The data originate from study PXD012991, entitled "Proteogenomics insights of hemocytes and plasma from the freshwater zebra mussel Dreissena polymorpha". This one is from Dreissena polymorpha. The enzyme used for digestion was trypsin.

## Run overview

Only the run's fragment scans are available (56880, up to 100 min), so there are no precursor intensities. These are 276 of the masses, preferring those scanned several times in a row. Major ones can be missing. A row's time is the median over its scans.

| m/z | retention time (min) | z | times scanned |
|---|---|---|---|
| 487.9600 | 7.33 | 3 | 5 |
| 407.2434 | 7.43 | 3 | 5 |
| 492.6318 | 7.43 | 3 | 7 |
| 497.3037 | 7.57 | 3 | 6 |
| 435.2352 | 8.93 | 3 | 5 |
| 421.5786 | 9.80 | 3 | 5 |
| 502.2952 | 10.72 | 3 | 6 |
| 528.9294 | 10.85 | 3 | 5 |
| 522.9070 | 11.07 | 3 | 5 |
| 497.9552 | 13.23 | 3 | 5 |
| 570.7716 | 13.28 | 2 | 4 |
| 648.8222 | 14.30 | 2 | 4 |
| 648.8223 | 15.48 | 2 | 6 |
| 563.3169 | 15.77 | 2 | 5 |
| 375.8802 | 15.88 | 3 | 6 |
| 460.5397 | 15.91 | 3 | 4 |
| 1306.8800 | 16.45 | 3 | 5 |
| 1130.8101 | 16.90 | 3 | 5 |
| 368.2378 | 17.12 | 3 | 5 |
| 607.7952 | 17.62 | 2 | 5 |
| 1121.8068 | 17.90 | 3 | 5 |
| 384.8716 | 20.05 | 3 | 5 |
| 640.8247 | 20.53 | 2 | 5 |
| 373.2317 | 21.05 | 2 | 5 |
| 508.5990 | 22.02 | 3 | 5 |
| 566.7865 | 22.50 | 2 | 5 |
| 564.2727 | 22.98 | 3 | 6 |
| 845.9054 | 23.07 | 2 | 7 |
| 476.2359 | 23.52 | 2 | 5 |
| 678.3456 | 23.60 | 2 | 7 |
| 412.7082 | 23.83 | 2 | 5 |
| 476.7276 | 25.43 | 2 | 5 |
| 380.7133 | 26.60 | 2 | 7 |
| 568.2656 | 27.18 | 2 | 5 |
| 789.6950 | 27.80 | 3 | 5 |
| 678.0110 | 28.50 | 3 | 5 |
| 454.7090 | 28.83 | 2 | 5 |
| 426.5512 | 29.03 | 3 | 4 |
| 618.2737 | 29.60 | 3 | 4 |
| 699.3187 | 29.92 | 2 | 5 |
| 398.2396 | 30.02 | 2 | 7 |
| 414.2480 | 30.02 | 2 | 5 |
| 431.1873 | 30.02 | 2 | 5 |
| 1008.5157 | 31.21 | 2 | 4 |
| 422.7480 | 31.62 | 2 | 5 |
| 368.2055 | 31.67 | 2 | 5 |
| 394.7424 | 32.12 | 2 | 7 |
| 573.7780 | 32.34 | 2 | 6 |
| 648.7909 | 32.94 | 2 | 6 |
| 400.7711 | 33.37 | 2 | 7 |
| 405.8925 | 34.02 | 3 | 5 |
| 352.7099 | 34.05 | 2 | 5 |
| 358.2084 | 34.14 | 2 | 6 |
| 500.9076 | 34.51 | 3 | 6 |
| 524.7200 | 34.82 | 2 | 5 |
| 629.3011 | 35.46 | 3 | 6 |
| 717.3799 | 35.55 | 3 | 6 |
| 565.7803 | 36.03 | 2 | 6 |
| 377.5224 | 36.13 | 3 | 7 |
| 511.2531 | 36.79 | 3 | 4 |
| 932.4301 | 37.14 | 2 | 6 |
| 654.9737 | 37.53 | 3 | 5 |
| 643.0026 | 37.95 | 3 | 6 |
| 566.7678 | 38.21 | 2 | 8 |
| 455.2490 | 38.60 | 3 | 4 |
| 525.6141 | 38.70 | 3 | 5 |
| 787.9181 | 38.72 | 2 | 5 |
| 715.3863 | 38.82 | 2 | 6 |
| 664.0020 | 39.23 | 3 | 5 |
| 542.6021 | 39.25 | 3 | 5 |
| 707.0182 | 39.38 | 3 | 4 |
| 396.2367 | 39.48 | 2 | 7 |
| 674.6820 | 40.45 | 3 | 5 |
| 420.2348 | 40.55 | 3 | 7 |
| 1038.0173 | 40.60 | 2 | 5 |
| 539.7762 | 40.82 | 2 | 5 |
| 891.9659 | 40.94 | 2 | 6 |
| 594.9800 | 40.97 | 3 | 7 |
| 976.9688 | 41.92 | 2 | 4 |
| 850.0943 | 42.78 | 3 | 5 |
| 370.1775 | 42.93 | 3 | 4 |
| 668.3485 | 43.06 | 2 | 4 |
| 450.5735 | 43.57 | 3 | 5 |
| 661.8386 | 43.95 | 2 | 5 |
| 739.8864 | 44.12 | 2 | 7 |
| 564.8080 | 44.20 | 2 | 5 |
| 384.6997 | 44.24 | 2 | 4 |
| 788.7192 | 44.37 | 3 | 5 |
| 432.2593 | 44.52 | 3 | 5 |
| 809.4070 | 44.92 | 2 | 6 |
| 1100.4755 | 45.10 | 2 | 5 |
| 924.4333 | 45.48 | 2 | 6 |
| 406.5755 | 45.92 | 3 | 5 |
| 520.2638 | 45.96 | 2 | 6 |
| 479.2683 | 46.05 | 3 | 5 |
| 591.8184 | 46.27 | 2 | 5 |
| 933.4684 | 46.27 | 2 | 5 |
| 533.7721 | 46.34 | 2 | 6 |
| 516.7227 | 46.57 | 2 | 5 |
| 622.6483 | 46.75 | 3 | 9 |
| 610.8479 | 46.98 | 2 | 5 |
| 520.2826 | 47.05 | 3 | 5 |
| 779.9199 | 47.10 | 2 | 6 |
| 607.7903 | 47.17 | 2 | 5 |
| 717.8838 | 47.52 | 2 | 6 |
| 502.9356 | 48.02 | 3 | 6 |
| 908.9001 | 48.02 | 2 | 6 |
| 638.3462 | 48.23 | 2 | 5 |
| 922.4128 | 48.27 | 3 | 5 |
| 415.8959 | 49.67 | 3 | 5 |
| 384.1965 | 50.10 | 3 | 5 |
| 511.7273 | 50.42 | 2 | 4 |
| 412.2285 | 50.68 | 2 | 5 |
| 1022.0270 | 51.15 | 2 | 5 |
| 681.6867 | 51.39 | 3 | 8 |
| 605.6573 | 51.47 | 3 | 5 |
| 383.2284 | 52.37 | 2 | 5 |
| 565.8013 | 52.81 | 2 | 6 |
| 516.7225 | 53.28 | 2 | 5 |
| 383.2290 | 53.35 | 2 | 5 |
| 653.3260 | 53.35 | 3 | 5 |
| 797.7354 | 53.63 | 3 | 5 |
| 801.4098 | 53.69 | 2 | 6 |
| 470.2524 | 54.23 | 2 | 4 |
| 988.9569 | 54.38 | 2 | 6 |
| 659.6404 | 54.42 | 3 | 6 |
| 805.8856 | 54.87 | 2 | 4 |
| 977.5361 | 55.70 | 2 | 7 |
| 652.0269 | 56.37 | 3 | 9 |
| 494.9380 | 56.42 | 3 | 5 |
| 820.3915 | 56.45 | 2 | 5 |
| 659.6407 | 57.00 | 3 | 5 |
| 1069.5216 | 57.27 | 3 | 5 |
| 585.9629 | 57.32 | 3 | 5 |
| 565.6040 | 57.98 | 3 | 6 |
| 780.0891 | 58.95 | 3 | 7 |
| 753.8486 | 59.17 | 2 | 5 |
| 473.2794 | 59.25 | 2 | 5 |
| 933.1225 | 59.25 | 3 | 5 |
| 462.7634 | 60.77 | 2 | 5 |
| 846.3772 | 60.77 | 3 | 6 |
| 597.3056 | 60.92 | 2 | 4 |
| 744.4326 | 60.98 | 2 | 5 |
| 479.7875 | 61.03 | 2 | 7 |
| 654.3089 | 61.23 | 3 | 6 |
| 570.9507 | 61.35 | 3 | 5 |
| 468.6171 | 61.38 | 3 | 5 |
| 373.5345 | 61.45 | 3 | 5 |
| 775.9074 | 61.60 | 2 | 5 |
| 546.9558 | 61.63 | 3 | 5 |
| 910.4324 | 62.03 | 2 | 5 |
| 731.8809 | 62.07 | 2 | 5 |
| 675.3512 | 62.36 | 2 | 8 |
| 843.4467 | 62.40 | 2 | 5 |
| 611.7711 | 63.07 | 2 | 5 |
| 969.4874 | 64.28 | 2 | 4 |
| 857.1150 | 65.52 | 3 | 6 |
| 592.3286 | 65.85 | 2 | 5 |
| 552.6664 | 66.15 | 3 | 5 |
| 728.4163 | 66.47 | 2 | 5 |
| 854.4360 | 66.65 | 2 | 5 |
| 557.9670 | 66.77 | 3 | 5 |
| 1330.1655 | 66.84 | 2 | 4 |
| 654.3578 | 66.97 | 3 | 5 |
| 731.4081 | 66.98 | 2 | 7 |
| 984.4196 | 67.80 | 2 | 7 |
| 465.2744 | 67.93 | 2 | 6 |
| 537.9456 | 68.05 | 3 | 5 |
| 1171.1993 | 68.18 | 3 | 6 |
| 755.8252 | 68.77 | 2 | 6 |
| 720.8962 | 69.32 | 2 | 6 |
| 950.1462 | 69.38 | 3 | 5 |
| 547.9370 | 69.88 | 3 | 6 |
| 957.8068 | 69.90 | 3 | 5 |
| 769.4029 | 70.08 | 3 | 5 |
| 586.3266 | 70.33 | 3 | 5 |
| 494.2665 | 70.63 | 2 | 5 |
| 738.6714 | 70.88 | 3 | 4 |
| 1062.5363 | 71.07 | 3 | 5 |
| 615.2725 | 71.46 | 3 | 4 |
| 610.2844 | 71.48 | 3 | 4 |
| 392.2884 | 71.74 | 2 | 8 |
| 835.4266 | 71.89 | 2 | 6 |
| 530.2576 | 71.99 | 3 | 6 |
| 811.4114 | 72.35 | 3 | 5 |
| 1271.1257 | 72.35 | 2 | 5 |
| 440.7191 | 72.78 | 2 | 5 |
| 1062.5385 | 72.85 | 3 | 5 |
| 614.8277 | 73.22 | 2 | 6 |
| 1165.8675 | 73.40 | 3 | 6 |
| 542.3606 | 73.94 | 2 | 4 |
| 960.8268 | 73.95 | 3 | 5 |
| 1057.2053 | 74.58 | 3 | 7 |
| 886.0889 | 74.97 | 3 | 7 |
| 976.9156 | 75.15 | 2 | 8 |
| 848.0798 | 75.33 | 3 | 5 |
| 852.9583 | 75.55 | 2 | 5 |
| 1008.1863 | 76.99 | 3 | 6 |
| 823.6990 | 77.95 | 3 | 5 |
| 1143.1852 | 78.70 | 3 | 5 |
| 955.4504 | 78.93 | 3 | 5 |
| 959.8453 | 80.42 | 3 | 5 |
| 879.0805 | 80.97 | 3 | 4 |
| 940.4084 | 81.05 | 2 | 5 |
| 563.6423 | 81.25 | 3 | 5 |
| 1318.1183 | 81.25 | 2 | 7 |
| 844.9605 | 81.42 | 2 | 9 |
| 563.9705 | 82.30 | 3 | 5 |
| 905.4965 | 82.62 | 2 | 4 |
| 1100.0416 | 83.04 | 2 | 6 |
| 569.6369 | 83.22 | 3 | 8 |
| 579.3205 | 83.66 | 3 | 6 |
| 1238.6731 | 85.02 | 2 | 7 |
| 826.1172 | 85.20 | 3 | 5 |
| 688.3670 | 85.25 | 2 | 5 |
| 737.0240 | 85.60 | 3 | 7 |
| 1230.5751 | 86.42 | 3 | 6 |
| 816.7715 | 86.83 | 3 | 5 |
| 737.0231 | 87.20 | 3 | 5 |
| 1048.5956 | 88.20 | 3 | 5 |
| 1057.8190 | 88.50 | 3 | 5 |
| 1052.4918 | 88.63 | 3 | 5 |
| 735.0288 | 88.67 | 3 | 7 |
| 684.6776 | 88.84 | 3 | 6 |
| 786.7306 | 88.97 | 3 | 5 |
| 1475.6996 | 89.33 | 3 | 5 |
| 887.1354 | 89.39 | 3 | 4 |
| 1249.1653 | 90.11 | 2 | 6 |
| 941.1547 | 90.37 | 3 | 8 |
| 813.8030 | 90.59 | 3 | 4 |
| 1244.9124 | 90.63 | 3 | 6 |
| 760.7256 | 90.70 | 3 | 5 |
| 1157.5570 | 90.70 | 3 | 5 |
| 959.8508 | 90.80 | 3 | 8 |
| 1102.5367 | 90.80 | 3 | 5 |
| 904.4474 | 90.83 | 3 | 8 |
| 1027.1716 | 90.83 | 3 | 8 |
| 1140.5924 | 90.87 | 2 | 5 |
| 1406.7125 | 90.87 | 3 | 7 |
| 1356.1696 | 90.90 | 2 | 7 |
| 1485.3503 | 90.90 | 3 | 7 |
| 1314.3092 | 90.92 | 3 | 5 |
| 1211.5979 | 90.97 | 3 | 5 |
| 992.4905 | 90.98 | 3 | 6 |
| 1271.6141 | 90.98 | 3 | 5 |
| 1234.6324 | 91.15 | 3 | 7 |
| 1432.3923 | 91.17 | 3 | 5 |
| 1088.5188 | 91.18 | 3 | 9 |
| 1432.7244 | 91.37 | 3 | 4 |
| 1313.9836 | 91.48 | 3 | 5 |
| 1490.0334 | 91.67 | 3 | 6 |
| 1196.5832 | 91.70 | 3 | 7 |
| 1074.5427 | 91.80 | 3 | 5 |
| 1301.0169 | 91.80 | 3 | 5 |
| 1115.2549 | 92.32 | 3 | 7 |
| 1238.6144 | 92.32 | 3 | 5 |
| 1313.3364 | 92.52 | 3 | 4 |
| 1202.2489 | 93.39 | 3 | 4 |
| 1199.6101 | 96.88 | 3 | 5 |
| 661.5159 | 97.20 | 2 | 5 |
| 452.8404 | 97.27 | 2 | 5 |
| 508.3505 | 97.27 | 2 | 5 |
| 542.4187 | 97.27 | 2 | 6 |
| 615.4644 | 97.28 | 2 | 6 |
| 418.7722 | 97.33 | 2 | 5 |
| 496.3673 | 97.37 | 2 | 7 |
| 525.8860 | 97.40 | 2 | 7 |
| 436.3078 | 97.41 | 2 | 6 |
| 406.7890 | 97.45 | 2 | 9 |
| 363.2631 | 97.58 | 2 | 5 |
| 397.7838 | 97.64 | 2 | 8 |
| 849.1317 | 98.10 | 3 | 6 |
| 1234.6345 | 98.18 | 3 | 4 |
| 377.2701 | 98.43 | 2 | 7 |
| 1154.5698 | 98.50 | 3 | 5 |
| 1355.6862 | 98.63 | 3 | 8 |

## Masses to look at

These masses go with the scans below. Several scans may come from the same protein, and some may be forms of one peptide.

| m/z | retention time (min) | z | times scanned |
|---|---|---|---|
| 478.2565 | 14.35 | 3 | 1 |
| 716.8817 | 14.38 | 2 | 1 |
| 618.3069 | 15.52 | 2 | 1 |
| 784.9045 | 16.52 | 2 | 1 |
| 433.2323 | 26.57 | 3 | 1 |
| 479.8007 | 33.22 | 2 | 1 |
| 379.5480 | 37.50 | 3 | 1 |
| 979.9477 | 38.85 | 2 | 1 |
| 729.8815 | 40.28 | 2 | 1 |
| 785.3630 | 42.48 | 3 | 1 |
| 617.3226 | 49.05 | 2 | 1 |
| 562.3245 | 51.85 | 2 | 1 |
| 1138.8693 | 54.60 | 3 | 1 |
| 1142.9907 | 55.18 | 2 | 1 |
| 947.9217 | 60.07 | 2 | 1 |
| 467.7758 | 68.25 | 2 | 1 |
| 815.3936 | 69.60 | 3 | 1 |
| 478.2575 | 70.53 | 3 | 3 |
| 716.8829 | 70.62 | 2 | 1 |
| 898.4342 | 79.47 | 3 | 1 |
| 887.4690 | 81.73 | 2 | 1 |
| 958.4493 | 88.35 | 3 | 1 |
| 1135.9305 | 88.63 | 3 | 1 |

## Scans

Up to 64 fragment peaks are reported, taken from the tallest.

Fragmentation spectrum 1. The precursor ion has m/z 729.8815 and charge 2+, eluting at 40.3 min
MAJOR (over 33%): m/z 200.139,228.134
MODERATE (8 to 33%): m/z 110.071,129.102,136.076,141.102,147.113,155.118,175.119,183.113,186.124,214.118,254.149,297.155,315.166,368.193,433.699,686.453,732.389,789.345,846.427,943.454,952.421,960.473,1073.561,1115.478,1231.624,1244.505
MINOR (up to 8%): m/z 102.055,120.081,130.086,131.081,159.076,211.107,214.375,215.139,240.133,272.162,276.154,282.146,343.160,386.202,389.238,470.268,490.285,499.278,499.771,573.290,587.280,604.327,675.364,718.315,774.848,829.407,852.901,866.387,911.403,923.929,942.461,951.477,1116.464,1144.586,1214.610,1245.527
Labelled peaks: 147.113 (y1 +K), 276.154 (y2 +E), 389.238 (y3 +L), 490.285 (y4 +T), 604.327 (y5 +N), 675.364 (y6 +A), 732.389 (y7 +G), 846.427 (y8 +N), 960.473 (y9 +N), 1073.561 (y10 +I), 1144.586 (y11 +A), 1231.624 (y12 +S), 228.134 (b2 +NI), 315.166 (b3 +S), 386.202 (b4 +A), 129.102 (y1-H2O), 130.086 (y1-NH3), 829.407 (y8-NH3), 942.461 (y9-H2O), 943.454 (y9-NH3), 1214.610 (y12-NH3), 211.107 (b2-NH3), 297.155 (b3-H2O), 368.193 (b4-H2O), 200.139 (a2), 131.081 (internal SA-CO), 159.076 (internal SA), 215.139 (internal TL), 102.055 (immonium E)
Best match: NISAINNGANTLEK (confident, 99%)
Protein: t-SNARE coiled-coil homology domain-containing protein (DPMN_006300, A0A9D4MV06)
Looks chimeric with: NVEYYAMGHMSR (2+, m/z 729.32): 175.119 (y1), 214.118 (b2), 343.160 (b3), 789.345 (y7), 1115.478 (y9), 1244.505 (y10)

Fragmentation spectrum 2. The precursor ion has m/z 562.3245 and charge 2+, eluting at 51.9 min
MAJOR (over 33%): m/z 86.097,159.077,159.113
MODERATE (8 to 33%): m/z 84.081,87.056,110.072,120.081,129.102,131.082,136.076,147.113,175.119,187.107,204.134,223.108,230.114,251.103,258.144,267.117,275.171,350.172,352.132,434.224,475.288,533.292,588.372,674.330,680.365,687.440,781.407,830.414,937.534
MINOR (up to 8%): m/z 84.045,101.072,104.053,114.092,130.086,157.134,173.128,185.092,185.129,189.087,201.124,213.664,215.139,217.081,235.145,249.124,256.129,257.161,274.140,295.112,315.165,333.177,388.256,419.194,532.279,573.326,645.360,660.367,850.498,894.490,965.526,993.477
Labelled peaks: 147.113 (y1 +K), 275.171 (y2 +Q), 388.256 (y3 +I), 475.288 (y4 +S), 588.372 (y5 +I), 687.440 (y6 +V), 850.498 (y7 +Y), 937.534 (y8 +S), 187.107 (b2 +SV), 274.140 (b3 +S), 129.102 (y1-H2O), 130.086 (y1-NH3), 257.161 (y2-H2O), 258.144 (y2-NH3), 256.129 (b3-H2O), 419.194 (b4-H2O), 159.113 (a2), 173.128 (internal IS-CO), 201.124 (internal IS), 223.108 (internal SY-CO), 251.103 (internal SY), 350.172 (internal VSY), 84.045 (immonium Q-NH3), 84.081 (immonium K-NH3), 86.097 (immonium L/I), 101.072 (immonium Q), 136.076 (immonium Y)
Best match: SVSYVISIQK (confident, 99%)
Protein: Fibrinogen C-terminal domain-containing protein (DPMN_048702, A0A9D4DC24)

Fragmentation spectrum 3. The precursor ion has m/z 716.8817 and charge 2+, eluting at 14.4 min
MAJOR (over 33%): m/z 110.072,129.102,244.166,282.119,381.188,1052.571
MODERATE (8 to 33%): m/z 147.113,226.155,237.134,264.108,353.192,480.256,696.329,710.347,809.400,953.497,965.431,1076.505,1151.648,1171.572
Labelled peaks: 147.113 (y1 +K), 244.166 (y2 +P), 953.497 (y8), 1052.571 (y9 +V), 1151.648 (y10 +V), 282.119 (b3 +SGH), 381.188 (b4 +V), 480.256 (b5 +V), 696.329 (b7 +SE), 1076.505 (b10 +DHK), 129.102 (y1-H2O), 226.155 (y2-H2O), 264.108 (b3-H2O), 1171.572 (b11-H2O), 353.192 (a4), 237.134 (internal HV), 110.072 (immonium H)
Best match: SGHVVSEDHKLPK (confident, 99%)
Protein: Polyprenal reductase (DPMN_149451, A0A9D4J4Q0)

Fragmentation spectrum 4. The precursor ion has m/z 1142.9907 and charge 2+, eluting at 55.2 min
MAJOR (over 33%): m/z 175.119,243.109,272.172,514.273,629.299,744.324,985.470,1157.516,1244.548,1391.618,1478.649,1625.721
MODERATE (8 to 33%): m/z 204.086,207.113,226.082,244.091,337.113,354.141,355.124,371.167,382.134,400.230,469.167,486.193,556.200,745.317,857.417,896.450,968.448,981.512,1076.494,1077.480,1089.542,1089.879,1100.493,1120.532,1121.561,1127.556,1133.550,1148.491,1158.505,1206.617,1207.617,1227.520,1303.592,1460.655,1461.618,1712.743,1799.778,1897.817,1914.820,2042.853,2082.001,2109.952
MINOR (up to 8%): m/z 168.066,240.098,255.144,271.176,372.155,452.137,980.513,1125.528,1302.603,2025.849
Labelled peaks: 175.119 (y1 +R), 272.172 (y2 +P), 400.230 (y3 +Q), 514.273 (y4 +N), 629.299 (y5 +D), 744.324 (y6 +D), 857.417 (y7 +I), 985.470 (y8 +Q), 1100.493 (y9 +D), 1157.516 (y10 +G), 1244.548 (y11 +S), 1391.618 (y12 +F), 1478.649 (y13 +S), 1625.721 (y14 +F), 1712.743 (y15 +S), 1799.778 (y16 +S), 1914.820 (y17 +D), 2042.853 (y18 +Q), 243.109 (b2 +NQ), 371.167 (b3 +Q), 486.193 (b4 +D), 255.144 (y2-NH3), 968.448 (y8-NH3), 1227.520 (y11-NH3), 1461.618 (y13-NH3), 2025.849 (y18-NH3), 226.082 (b2-NH3), 354.141 (b3-NH3), 469.167 (b4-NH3), 556.200 (b5-NH3), 244.091 (internal QD)
Best match: NQQDSSFSFSGDQIDDNQPR (confident, 99%)
Protein: dihydropyrimidinase (DPMN_006551, A0A9D4MVN4)

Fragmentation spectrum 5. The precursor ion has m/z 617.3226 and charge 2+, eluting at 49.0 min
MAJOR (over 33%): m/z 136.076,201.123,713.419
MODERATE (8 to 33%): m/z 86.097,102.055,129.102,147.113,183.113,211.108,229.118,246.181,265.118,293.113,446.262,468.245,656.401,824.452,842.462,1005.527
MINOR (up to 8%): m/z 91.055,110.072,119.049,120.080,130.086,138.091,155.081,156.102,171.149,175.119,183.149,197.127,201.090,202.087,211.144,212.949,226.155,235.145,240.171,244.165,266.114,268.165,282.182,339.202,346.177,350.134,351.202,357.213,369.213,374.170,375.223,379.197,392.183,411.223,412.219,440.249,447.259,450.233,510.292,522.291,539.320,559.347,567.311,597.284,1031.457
Labelled peaks: 147.113 (y1 +K), 246.181 (y2 +V), 375.223 (y3 +E), 446.262 (y4 +A), 559.347 (y5 +I), 656.401 (y6 +P), 713.419 (y7 +G), 357.213 (y7²⁺), 842.462 (y8 +E), 1005.527 (y9 +Y), 229.118 (b2 +EV), 392.183 (b3 +Y), 129.102 (y1-H2O), 130.086 (y1-NH3), 824.452 (y8-H2O), 211.108 (b2-H2O), 374.170 (b3-H2O), 102.055 (a1), 201.123 (a2), 155.081 (internal GP), 183.149 (internal PI-CO), 211.144 (internal PI), 265.118 (internal YE-CO), 268.165 (internal GPI), 282.182 (internal PIA), 293.113 (internal YE), 339.202 (internal GPIA), 350.134 (internal YEG), 411.223 (internal PIAE), 510.292 (internal PIAEV), 86.097 (immonium L/I), 136.076 (immonium Y)
Best match: EVYEGPIAEVK (confident, 99%)
Protein: dihydropyrimidinase (DPMN_006551, A0A9D4MVN4)

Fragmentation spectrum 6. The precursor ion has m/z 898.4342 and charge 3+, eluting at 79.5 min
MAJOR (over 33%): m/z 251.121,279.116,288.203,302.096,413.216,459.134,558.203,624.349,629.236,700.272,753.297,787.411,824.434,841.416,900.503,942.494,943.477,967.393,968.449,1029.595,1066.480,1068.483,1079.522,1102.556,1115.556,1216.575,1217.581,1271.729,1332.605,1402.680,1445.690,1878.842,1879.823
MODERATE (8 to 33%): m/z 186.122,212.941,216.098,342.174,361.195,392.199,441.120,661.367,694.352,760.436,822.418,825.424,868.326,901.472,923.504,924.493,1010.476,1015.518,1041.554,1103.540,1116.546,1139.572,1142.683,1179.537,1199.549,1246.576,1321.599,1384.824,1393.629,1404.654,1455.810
Labelled peaks: 624.349 (y5), 787.411 (y6 +Y), 900.503 (y7 +L), 1015.518 (y8 +D), 1102.556 (y9 +S), 1217.581 (y10 +D), 1332.605 (y11 +D), 1445.690 (y12 +L), 279.116 (b2 +MF), 392.199 (b3 +L), 1115.556 (b9), 1199.549 (y10-H2O), 251.121 (a2)
Best match: MFLAYKDVFMLDDSDLYSSFKR via the M+2 peak (confident, 99%)
Protein: dihydropyrimidinase (DPMN_006551, A0A9D4MVN4)

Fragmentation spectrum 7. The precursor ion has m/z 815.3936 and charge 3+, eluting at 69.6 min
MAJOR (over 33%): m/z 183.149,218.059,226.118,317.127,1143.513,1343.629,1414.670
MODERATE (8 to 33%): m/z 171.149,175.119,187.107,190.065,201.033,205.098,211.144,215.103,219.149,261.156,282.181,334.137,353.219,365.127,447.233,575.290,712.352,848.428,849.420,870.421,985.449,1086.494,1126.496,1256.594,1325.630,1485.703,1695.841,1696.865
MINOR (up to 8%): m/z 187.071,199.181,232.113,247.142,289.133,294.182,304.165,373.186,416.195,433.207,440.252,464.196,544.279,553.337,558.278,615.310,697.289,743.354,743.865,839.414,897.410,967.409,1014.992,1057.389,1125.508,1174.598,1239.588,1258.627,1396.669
Labelled peaks: 261.156 (y2 +NK), 447.233 (y3 +W), 575.290 (y4 +Q), 712.352 (y5 +H), 870.421 (y7 +GT), 985.449 (y8 +D), 1086.494 (y9 +T), 1143.513 (y10 +G), 1256.594 (y11 +L), 1343.629 (y12 +S), 1414.670 (y13 +A), 1485.703 (y14 +A), 743.354 (y14²⁺), 1695.841 (y16 +PI), 848.428 (y16²⁺), 1014.992 (y19²⁺ +FGE), 218.059 (b2 +GC(+57.02)), 317.127 (b3 +V), 416.195 (b4 +V), 1125.508 (y10-H2O), 1126.496 (y10-NH3), 1325.630 (y12-H2O), 1396.669 (y13-H2O), 839.414 (y16-H2O²⁺), 190.065 (a2), 289.133 (a3), 183.149 (internal PI-CO), 187.071 (internal GE), 205.098 (internal FG), 211.144 (internal PI), 219.149 (internal VF-CO), 247.142 (internal VF), 282.181 (internal PIA), 304.165 (internal VFG), 334.137 (internal FGE), 353.219 (internal PIAA), 433.207 (internal VFGE), 440.252 (internal PIAAS), 553.337 (internal PIAASL)
Best match: GC(+57.02)VVFGEPIAASLGTDGTHQWNK (confident, 99%)
Protein: dihydropyrimidinase (DPMN_006551, A0A9D4MVN4)

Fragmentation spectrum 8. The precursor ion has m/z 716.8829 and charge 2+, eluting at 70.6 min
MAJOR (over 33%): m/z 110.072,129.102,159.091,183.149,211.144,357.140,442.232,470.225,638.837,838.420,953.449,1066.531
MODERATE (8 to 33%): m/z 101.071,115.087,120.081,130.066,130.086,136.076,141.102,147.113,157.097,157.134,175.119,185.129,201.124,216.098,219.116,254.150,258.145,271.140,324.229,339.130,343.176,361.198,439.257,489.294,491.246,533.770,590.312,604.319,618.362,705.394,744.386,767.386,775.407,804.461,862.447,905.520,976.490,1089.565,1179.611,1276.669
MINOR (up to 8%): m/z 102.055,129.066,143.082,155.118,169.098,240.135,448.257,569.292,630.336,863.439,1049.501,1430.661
Labelled peaks: 175.119 (y1 +R), 361.198 (y2 +W), 489.294 (y3 +K), 604.319 (y4 +D), 767.386 (y5 +Y), 838.420 (y6 +A), 953.449 (y7 +D), 1066.531 (y8 +L), 533.770 (y8²⁺), 1179.611 (y9 +L), 590.312 (y9²⁺), 1276.669 (y10 +P), 638.837 (y10²⁺), 157.097 (b2 +GV), 254.150 (b3 +P), 1049.501 (y8-NH3), 129.102 (a2), 183.149 (internal PL-CO), 211.144 (internal PL), 324.229 (internal PLL), 439.257 (internal PLLD), 136.076 (immonium Y), 159.091 (immonium W)
Best match: GVPLLDAYDKWR (confident, 99%)
Protein: dihydropyrimidinase (DPMN_006551, A0A9D4MVN4)

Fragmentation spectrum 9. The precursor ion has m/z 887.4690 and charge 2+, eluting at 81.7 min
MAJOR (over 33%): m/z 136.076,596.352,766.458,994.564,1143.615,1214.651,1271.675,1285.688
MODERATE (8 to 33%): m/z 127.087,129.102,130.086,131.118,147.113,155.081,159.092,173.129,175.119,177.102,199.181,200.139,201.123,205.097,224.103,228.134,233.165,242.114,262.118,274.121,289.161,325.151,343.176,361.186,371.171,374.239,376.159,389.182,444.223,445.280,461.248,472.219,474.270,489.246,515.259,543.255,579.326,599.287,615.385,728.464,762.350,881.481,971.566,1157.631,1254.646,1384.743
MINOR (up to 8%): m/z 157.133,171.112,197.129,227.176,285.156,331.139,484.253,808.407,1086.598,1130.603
Labelled peaks: 147.113 (y1 +K), 374.239 (y3 +NI), 445.280 (y4 +A), 615.385 (y6 +GL), 728.464 (y7 +L), 971.566 (y9 +GW), 1086.598 (y10 +D), 1143.615 (y11 +G), 1214.651 (y12 +A), 1285.688 (y13 +A), 205.097 (b2 +GF), 262.118 (b3 +G), 376.159 (b4 +N), 489.246 (b5 +I), 129.102 (y1-H2O), 130.086 (y1-NH3), 472.219 (b5-NH3), 543.255 (b6-NH3), 177.102 (a2), 461.248 (a5), 285.156 (internal GNI), 159.092 (immonium W)
Best match: GFGNIAAGDGWLGLANIK (confident, 99%)
Protein: a variant or close relative of Fibrinogen C-terminal domain-containing protein (DPMN_048702, A0A9D4DC24)
Looks chimeric with: GPSFINYLDGLPPINR (2+, m/z 886.97): 155.081 (b2), 175.119 (y1), 242.114 (b3), 289.161 (y2), 389.182 (b4), 596.352 (y5), 766.458 (y7), 881.481 (y8), 994.564 (y9), 1157.631 (y10), 1271.675 (y11)

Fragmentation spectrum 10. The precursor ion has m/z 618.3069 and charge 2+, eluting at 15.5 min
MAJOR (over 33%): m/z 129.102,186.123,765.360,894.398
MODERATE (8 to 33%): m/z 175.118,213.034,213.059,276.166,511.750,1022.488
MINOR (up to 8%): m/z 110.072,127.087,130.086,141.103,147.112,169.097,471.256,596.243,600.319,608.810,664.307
Labelled peaks: 175.118 (y1 +R), 276.166 (y2 +T), 664.307 (y5 +VC(+57.02)E), 765.360 (y6 +T), 894.398 (y7 +E), 1022.488 (y8 +K), 511.750 (y8²⁺), 471.256 (b4), 186.123 (a2)
Best match: NVKETVC(+57.02)ETR (confident, 98%)
Protein: PH domain-containing protein (DPMN_114560, A0A9D4KJQ6)

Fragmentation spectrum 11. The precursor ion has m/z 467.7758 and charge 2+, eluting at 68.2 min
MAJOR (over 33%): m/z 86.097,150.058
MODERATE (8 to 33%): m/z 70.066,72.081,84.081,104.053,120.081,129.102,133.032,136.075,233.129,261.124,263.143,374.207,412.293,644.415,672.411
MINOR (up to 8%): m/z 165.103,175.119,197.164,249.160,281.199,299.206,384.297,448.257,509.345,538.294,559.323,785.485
Labelled peaks: 150.058 (y1 +M), 263.143 (y2 +L), 299.206 (b3 +KAV), 412.293 (b4 +I), 509.345 (b5 +P), 672.411 (b6 +Y), 785.485 (b7 +L), 281.199 (b3-H2O), 384.297 (a4), 644.415 (a6), 233.129 (internal PY-CO), 261.124 (internal PY), 374.207 (internal IPY), 70.066 (immonium P), 72.081 (immonium V), 84.081 (immonium K-NH3), 86.097 (immonium L/I), 104.053 (immonium M), 136.075 (immonium Y)
Best match: KAVIPYLM (confident, 99%)
Protein: Polyprenal reductase (DPMN_149451, A0A9D4J4Q0)

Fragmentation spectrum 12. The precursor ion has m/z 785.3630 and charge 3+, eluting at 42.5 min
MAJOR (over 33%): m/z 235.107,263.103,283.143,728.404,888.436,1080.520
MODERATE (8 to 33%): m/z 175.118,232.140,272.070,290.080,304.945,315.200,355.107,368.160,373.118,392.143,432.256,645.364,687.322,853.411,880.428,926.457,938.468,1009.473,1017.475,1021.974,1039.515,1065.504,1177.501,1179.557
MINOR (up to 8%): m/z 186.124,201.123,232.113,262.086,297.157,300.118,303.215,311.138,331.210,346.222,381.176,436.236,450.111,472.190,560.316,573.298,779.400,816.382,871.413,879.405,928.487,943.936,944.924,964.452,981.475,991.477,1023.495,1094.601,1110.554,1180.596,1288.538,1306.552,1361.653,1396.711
Labelled peaks: 436.236 (y4), 573.298 (y5 +H), 928.487 (y9), 879.405 (y16²⁺), 943.936 (y17²⁺ +E), 1021.974 (y19²⁺ +GV), 311.138 (b2 +FY), 368.160 (b3 +G), 283.143 (a2)
Best match: FYGVEGTTHC(+57.02)LC(+57.02)GNALHSTTK via the M+1 peak (probable, 90%)
Protein: Uncharacterized protein (DPMN_066828, A0A9D3YW86)

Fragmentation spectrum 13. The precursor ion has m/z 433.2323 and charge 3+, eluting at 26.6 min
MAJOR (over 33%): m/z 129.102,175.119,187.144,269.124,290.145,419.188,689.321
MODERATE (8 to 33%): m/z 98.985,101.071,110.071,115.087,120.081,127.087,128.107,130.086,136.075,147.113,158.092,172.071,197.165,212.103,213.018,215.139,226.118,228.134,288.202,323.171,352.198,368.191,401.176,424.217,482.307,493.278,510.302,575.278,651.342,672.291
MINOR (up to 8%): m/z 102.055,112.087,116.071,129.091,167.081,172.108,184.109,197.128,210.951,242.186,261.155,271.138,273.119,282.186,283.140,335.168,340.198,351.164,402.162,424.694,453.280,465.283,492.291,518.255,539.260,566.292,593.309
Labelled peaks: 175.119 (y1 +R), 290.145 (y2 +D), 419.188 (y3 +E), 518.255 (y4 +V), 575.278 (y5 +G), 689.321 (y6 +N), 242.186 (b2 +KI), 453.280 (b4 +PN), 510.302 (b5 +G), 158.092 (y1-NH3), 273.119 (y2-NH3), 401.176 (y3-H2O), 402.162 (y3-NH3), 672.291 (y6-NH3), 492.291 (b5-H2O), 493.278 (b5-NH3), 482.307 (a5), 269.124 (internal PNG), 271.138 (internal NGV), 368.191 (internal PNGV), 539.260 (internal PNGVNG), 102.055 (immonium E), 112.087 (immonium R-NH3)
Best match: KIPNGVNGVEDR (confident, 99%)
Protein: dihydropyrimidinase (DPMN_006551, A0A9D4MVN4)

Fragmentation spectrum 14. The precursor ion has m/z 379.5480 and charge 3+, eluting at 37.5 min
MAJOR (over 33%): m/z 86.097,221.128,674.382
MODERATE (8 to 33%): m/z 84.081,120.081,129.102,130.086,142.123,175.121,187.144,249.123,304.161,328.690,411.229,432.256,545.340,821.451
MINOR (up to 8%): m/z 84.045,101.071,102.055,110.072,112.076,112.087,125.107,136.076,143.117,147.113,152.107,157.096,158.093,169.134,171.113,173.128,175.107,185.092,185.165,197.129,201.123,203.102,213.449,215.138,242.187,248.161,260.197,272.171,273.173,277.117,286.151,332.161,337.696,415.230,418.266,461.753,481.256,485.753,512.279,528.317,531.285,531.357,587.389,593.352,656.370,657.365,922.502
Labelled peaks: 175.121 (y1 +R), 674.382 (y6), 337.696 (y6²⁺), 821.451 (y7 +F), 411.229 (y7²⁺), 922.502 (y8 +T), 461.753 (y8²⁺), 215.138 (b2 +TI), 158.093 (y1-NH3), 656.370 (y6-H2O), 657.365 (y6-NH3), 328.690 (y6-H2O²⁺), 197.129 (b2-H2O), 187.144 (a2), 221.128 (internal TF-CO), 249.123 (internal TF), 86.097 (immonium L/I), 112.087 (immonium R-NH3), 120.081 (immonium F)
Best match: TITFGTIDLR (probable, 90%)
Protein: Uncharacterized protein (DPMN_003935, A0A9D4MMN9)

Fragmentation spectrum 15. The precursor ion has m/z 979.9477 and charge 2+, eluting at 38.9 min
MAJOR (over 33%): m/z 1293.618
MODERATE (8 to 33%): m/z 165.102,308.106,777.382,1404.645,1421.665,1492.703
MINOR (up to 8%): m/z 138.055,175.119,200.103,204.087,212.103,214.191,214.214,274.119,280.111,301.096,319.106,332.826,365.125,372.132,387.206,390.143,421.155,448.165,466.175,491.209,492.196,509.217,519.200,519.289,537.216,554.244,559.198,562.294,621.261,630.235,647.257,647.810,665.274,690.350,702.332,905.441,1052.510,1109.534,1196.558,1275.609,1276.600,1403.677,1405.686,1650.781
Labelled peaks: 175.119 (y1 +R), 562.294 (y5), 690.350 (y6 +Q), 777.382 (y7 +S), 905.441 (y8 +Q), 1052.510 (y9 +F), 1109.534 (y10 +G), 1196.558 (y11 +S), 1293.618 (y12 +P), 1421.665 (y13 +Q), 1492.703 (y14 +A), 1650.781 (y16 +GT), 308.106 (b2 +FC(+57.02)), 365.125 (b3 +G), 466.175 (b4 +T), 537.216 (b5 +A), 665.274 (b6 +Q), 1275.609 (y12-H2O), 1276.600 (y12-NH3), 1403.677 (y13-H2O), 1404.645 (y13-NH3), 702.332 (y13-H2O²⁺), 448.165 (b4-H2O), 519.200 (b5-H2O), 647.257 (b6-H2O), 280.111 (a2), 509.217 (a5), 200.103 (internal AQ), 301.096 (internal C(+57.02)GT-H2O), 319.106 (internal C(+57.02)GT), 390.143 (internal C(+57.02)GTA)
Best match: FC(+57.02)GTAQPSGFQSQSNSVR via the M+1 peak (confident, 99%)
Protein: Uncharacterized protein (DPMN_066828, A0A9D3YW86)

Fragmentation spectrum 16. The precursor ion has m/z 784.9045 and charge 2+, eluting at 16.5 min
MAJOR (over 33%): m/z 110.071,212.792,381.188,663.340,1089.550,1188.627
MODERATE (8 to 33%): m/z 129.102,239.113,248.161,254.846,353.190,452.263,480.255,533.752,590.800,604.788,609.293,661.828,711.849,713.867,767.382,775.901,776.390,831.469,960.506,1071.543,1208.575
Labelled peaks: 248.161 (y2 +TK), 831.469 (y7), 960.506 (y8 +E), 1089.550 (y9 +E), 1188.627 (y10 +V), 663.340 (y11²⁺ +H), 713.867 (y12²⁺ +T), 381.188 (b4), 480.255 (b5 +V), 609.293 (b6 +E), 1208.575 (b11), 604.788 (b11²⁺), 711.849 (b13²⁺ +LT), 129.102 (y1-H2O), 1071.543 (y9-H2O), 353.190 (a4), 452.263 (a5), 775.901 (precursor-H2O²⁺), 776.390 (precursor-NH3²⁺), 239.113 (internal TH), 110.071 (immonium H)
Best match: AATHVEEGREQLTK (confident, 99%)
Protein: t-SNARE coiled-coil homology domain-containing protein (DPMN_006300, A0A9D4MV06)

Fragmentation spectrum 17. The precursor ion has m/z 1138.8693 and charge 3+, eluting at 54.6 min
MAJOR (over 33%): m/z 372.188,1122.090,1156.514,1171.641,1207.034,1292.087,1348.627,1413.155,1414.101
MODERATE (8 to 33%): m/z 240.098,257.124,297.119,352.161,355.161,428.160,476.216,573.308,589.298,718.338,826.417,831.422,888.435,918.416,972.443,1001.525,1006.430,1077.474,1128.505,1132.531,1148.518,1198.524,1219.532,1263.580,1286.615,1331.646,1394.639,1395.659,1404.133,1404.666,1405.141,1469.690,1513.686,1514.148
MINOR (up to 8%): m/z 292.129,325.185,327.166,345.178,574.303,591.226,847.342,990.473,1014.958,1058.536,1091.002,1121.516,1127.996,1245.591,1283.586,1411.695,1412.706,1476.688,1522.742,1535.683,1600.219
Labelled peaks: 1014.958 (y17²⁺), 1127.996 (y19²⁺ +PE), 1156.514 (y20²⁺ +G), 1207.034 (y21²⁺ +T), 1263.580 (y22²⁺ +I), 1292.087 (y23²⁺ +G), 1348.627 (y24²⁺ +L), 1413.155 (y25²⁺ +E), 1469.690 (y26²⁺ +I), 345.178 (b3 +SKE), 476.216 (b4 +M), 589.298 (b5 +I), 718.338 (b6 +E), 831.422 (b7 +L), 888.435 (b8 +G), 1001.525 (b9 +I), 1513.686 (b27²⁺), 1198.524 (y21-NH3²⁺), 1283.586 (y23-NH3²⁺), 1404.133 (y25-H2O²⁺), 327.166 (b3-H2O), 1006.430 (b18-H2O²⁺), 1405.141 (b25-NH3²⁺), 1132.531 (precursor-H2O³⁺), 355.161 (internal GPEA), 1128.505 (y19²⁺ isotope)
Best match: SKEMIELGITGPEAHEM(+15.99)C(+57.02)RPEEVEGEAVNR via the M+1 peak (probable, 85%)
Protein: dihydropyrimidinase (DPMN_006551, A0A9D4MVN4)

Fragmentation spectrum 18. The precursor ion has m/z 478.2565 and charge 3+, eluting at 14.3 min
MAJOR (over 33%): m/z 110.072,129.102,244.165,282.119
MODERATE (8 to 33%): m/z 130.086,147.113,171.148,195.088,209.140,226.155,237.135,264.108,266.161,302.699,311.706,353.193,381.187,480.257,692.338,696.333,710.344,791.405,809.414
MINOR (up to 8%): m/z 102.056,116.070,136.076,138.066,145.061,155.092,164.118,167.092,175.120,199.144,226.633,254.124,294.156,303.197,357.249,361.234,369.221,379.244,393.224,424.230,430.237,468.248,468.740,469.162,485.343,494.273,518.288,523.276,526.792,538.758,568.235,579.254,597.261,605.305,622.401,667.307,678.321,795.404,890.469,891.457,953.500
Same neutral mass as scan 3, at another charge and at about the same time. Recurring here: that scan's b3, b4, b5, b7, y1, y2 and y8.
Labelled peaks: 147.113 (y1 +K), 244.165 (y2 +P), 357.249 (y3 +L), 485.343 (y4 +K), 622.401 (y5 +H), 311.706 (y5²⁺), 369.221 (y6²⁺ +D), 953.500 (y8 +SE), 526.792 (y9²⁺ +V), 430.237 (y11³⁺ +HV), 145.061 (b2 +SG), 282.119 (b3 +H), 381.187 (b4 +V), 480.257 (b5 +V), 696.333 (b7 +SE), 538.758 (b10²⁺ +DHK), 129.102 (y1-H2O), 130.086 (y1-NH3), 226.155 (y2-H2O), 468.248 (y8-H2O²⁺), 468.740 (y8-NH3²⁺), 264.108 (b3-H2O), 678.321 (b7-H2O), 254.124 (a3), 353.193 (a4), 167.092 (internal GH-CO), 171.148 (internal VV-CO), 195.088 (internal GH), 199.144 (internal VV), 209.140 (internal HV-CO), 237.135 (internal HV), 266.161 (internal HK), 294.156 (internal GHV), 379.244 (internal HKL), 393.224 (internal GHVV), 494.273 (internal DHKL), 102.056 (immonium E), 110.072 (immonium H)
Best match: SGHVVSEDHKLPK (confident, 99%)
Protein: Polyprenal reductase (DPMN_149451, A0A9D4J4Q0)

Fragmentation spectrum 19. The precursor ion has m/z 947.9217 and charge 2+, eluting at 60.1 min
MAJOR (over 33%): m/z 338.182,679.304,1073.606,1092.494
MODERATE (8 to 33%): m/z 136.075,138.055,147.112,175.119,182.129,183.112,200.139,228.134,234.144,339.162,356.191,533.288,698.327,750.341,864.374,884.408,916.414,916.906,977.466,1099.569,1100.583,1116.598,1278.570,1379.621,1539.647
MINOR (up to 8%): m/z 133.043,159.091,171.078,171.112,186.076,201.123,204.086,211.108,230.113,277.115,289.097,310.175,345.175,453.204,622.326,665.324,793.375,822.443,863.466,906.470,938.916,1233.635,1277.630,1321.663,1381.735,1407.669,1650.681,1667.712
Labelled peaks: 175.119 (y1 +R), 338.182 (y2 +Y), 453.204 (y3 +D), 679.304 (y5 +PE), 750.341 (y6 +A), 864.374 (y7 +N), 977.466 (y8 +I), 1092.494 (y9 +D), 1278.570 (y10 +W), 1379.621 (y11 +T), 1539.647 (y12 +C(+57.02)), 1667.712 (y13 +Q), 228.134 (b2 +QV), 356.191 (b3 +Q), 1650.681 (y13-NH3), 211.108 (b2-NH3), 339.162 (b3-NH3), 200.139 (a2), 938.916 (precursor-H2O²⁺), 289.097 (internal QC(+57.02)), 133.043 (immonium C(cam)), 136.075 (immonium Y), 159.091 (immonium W)
Best match: QVQC(+57.02)TWDINAPEDYR (confident, 99%)
Protein: Uncharacterized protein (DPMN_066828, A0A9D3YW86)

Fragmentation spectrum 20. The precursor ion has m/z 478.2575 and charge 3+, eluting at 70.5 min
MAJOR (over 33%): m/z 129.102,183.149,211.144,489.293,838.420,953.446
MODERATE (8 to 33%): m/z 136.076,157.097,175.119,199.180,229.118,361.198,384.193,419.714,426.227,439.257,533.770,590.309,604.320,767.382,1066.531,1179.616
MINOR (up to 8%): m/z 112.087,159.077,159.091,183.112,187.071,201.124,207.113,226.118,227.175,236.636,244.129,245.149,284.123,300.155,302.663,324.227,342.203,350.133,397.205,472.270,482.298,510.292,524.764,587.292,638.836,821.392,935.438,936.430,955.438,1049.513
Same neutral mass as scan 8, in a different charge state and at about the same time. Recurring here: scan 8's y5, y6, y7, y8, y8²⁺, y9, y9²⁺ and y10²⁺.
Labelled peaks: 175.119 (y1 +R), 361.198 (y2 +W), 489.293 (y3 +K), 245.149 (y3²⁺), 604.320 (y4 +D), 302.663 (y4²⁺), 767.382 (y5 +Y), 384.193 (y5²⁺), 838.420 (y6 +A), 419.714 (y6²⁺), 953.446 (y7 +D), 1066.531 (y8 +L), 533.770 (y8²⁺), 1179.616 (y9 +L), 590.309 (y9²⁺), 638.836 (y10²⁺ +P), 426.227 (y10³⁺), 157.097 (b2 +GV), 472.270 (y3-NH3), 236.636 (y3-NH3²⁺), 587.292 (y4-NH3), 821.392 (y6-NH3), 935.438 (y7-H2O), 936.430 (y7-NH3), 1049.513 (y8-NH3), 524.764 (y8-H2O²⁺), 129.102 (a2), 159.077 (internal DA-CO), 183.149 (internal PL-CO), 187.071 (internal DA), 199.180 (internal LL-CO), 201.124 (internal LD-CO), 211.144 (internal PL), 227.175 (internal LL), 229.118 (internal LD), 244.129 (internal DK), 300.155 (internal LDA), 324.227 (internal PLL), 342.203 (internal LLD), 350.133 (internal DAY), 439.257 (internal PLLD), 510.292 (internal PLLDA), 112.087 (immonium R-NH3), 136.076 (immonium Y), 159.091 (immonium W)
Best match: GVPLLDAYDKWR (confident, 99%)
Protein: dihydropyrimidinase (DPMN_006551, A0A9D4MVN4)

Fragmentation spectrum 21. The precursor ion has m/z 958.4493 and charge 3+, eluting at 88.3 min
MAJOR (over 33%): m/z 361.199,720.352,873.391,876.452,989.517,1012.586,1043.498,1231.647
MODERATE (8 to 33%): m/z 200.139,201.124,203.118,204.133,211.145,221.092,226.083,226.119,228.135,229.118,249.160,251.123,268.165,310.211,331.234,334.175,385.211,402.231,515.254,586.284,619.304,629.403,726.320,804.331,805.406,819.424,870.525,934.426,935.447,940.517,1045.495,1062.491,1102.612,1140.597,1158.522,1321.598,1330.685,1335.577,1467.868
Labelled peaks: 361.199 (y2 +WR), 726.320 (y5 +YSD), 873.391 (y6 +F), 1043.498 (y8 +GL), 1158.522 (y9 +D), 1321.598 (y10 +Y), 249.160 (a2), 228.135 (internal LGG), 268.165 (internal PLG)
Best match: LYPQC(+57.02)GPYTPLGGFYDGLFYSDWR via the M+1 peak (probable, 90%)
Protein: Fibrinogen C-terminal domain-containing protein (DPMN_048702, A0A9D4DC24)

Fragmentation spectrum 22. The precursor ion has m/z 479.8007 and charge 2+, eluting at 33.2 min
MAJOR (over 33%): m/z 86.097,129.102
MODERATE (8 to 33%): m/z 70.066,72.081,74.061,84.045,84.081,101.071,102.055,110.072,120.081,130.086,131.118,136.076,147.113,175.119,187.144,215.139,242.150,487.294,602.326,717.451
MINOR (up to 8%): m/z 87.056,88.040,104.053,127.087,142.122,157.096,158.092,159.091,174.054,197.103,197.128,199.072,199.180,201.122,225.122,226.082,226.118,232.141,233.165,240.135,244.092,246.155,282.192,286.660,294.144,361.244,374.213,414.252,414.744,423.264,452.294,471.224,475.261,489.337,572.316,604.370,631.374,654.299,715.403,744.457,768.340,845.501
Labelled peaks: 147.113 (y1 +K), 361.244 (y3 +LT), 489.337 (y4 +K), 604.370 (y5 +D), 717.451 (y6 +I), 845.501 (y7 +Q), 423.264 (y7²⁺), 242.150 (b2 +LQ), 129.102 (y1-H2O), 130.086 (y1-NH3), 414.252 (y7-H2O²⁺), 414.744 (y7-NH3²⁺), 225.122 (b2-NH3), 74.061 (immonium T), 84.045 (immonium Q-NH3), 84.081 (immonium K-NH3), 86.097 (immonium L/I), 88.040 (immonium D), 101.071 (immonium Q)
Best match: LQIDKLTK (confident, 99%)
Protein: t-SNARE coiled-coil homology domain-containing protein (DPMN_006300, A0A9D4MV06)

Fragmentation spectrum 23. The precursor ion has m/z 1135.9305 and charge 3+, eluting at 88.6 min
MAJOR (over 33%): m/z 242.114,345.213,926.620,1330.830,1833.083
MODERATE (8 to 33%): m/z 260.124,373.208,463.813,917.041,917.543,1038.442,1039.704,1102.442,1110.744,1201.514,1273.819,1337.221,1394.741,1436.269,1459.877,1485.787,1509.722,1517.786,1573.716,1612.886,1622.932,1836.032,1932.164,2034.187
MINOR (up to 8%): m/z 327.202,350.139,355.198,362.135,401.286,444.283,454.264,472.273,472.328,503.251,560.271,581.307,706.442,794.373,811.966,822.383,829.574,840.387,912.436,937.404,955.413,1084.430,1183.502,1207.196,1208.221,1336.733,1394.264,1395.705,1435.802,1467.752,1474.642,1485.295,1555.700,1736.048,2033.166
Labelled peaks: nothing assigned
Best match: unknown

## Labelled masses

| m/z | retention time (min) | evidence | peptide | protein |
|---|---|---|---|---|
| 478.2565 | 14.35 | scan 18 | SGHVVSEDHKLPK | Polyprenal reductase (A0A9D4J4Q0) |
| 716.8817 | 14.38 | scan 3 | SGHVVSEDHKLPK | Polyprenal reductase (A0A9D4J4Q0) |
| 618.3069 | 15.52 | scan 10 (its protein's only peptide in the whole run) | NVKETVC(+57.02)ETR | PH domain-containing protein (A0A9D4KJQ6) (rests on one peptide) |
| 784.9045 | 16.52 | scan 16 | AATHVEEGREQLTK | t-SNARE coiled-coil homology domain-containing protein (A0A9D4MV06) |
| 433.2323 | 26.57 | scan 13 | KIPNGVNGVEDR | dihydropyrimidinase (A0A9D4MVN4) |
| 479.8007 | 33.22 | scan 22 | LQIDKLTK | t-SNARE coiled-coil homology domain-containing protein (A0A9D4MV06) |
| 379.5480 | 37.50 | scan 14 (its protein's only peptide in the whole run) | TITFGTIDLR | Uncharacterized protein (A0A9D4MMN9) (rests on one peptide) |
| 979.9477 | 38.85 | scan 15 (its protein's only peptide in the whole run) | FC(+57.02)GTAQPSGFQSQSNSVR via the M+1 peak | Uncharacterized protein (A0A9D3YW86) (rests on one peptide) |
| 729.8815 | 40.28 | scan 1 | NISAINNGANTLEK | t-SNARE coiled-coil homology domain-containing protein (A0A9D4MV06) |
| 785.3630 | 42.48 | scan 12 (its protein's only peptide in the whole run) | FYGVEGTTHC(+57.02)LC(+57.02)GNALHSTTK via the M+1 peak | Uncharacterized protein (A0A9D3YW86) (rests on one peptide) |
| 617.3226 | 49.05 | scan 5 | EVYEGPIAEVK | dihydropyrimidinase (A0A9D4MVN4) |
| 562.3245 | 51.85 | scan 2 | SVSYVISIQK | Fibrinogen C-terminal domain-containing protein (A0A9D4DC24) |
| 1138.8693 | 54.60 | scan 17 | SKEMIELGITGPEAHEM(+15.99)C(+57.02)RPEEVEGEAVNR via the M+1 peak | dihydropyrimidinase (A0A9D4MVN4) |
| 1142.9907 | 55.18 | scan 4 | NQQDSSFSFSGDQIDDNQPR | dihydropyrimidinase (A0A9D4MVN4) |
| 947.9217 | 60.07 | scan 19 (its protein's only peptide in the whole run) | QVQC(+57.02)TWDINAPEDYR | Uncharacterized protein (A0A9D3YW86) (rests on one peptide) |
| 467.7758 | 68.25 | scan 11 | KAVIPYLM | Polyprenal reductase (A0A9D4J4Q0) |
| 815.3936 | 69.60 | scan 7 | GC(+57.02)VVFGEPIAASLGTDGTHQWNK | dihydropyrimidinase (A0A9D4MVN4) |
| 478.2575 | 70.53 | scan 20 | GVPLLDAYDKWR | dihydropyrimidinase (A0A9D4MVN4) |
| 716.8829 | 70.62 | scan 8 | GVPLLDAYDKWR | dihydropyrimidinase (A0A9D4MVN4) |
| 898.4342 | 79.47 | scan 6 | MFLAYKDVFMLDDSDLYSSFKR via the M+2 peak | dihydropyrimidinase (A0A9D4MVN4) |
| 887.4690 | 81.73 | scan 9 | GFGNIAAGDGWLGLANIK | a variant or close relative of Fibrinogen C-terminal domain-containing protein (A0A9D4DC24) |
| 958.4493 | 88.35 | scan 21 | LYPQC(+57.02)GPYTPLGGFYDGLFYSDWR via the M+1 peak | Fibrinogen C-terminal domain-containing protein (A0A9D4DC24) |
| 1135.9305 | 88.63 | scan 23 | unassigned | - |

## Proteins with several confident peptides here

- Scans 1, 16 and 22: 3 peptides of t-SNARE coiled-coil homology domain-containing protein (DPMN_006300, A0A9D4MV06). These scans cover residues 42-55, 105-112 and 225-238 of its 274 residues.
- Scans 2, 9 and 21: 3 peptides of Fibrinogen C-terminal domain-containing protein (DPMN_048702, A0A9D4DC24) or of its close relatives.
- Scans 3, 11 and 18: 2 peptides of Polyprenal reductase (DPMN_149451, A0A9D4J4Q0). These scans cover residues 245-257 and 324-331 of its 331 residues.
- Scans 4, 5, 6, 7, 8, 13, 17 and 20: 7 peptides of dihydropyrimidinase (DPMN_006551, A0A9D4MVN4). These scans cover residues 103-114, 156-177, 199-228, 261-283, 340-351, 487-497 and 537-556 of its 574 residues.
- Scans 12, 15 and 19: 3 peptides of Uncharacterized protein (DPMN_066828, A0A9D3YW86). These scans cover residues 383-403, 823-837 and 874-891 of its 1000 residues.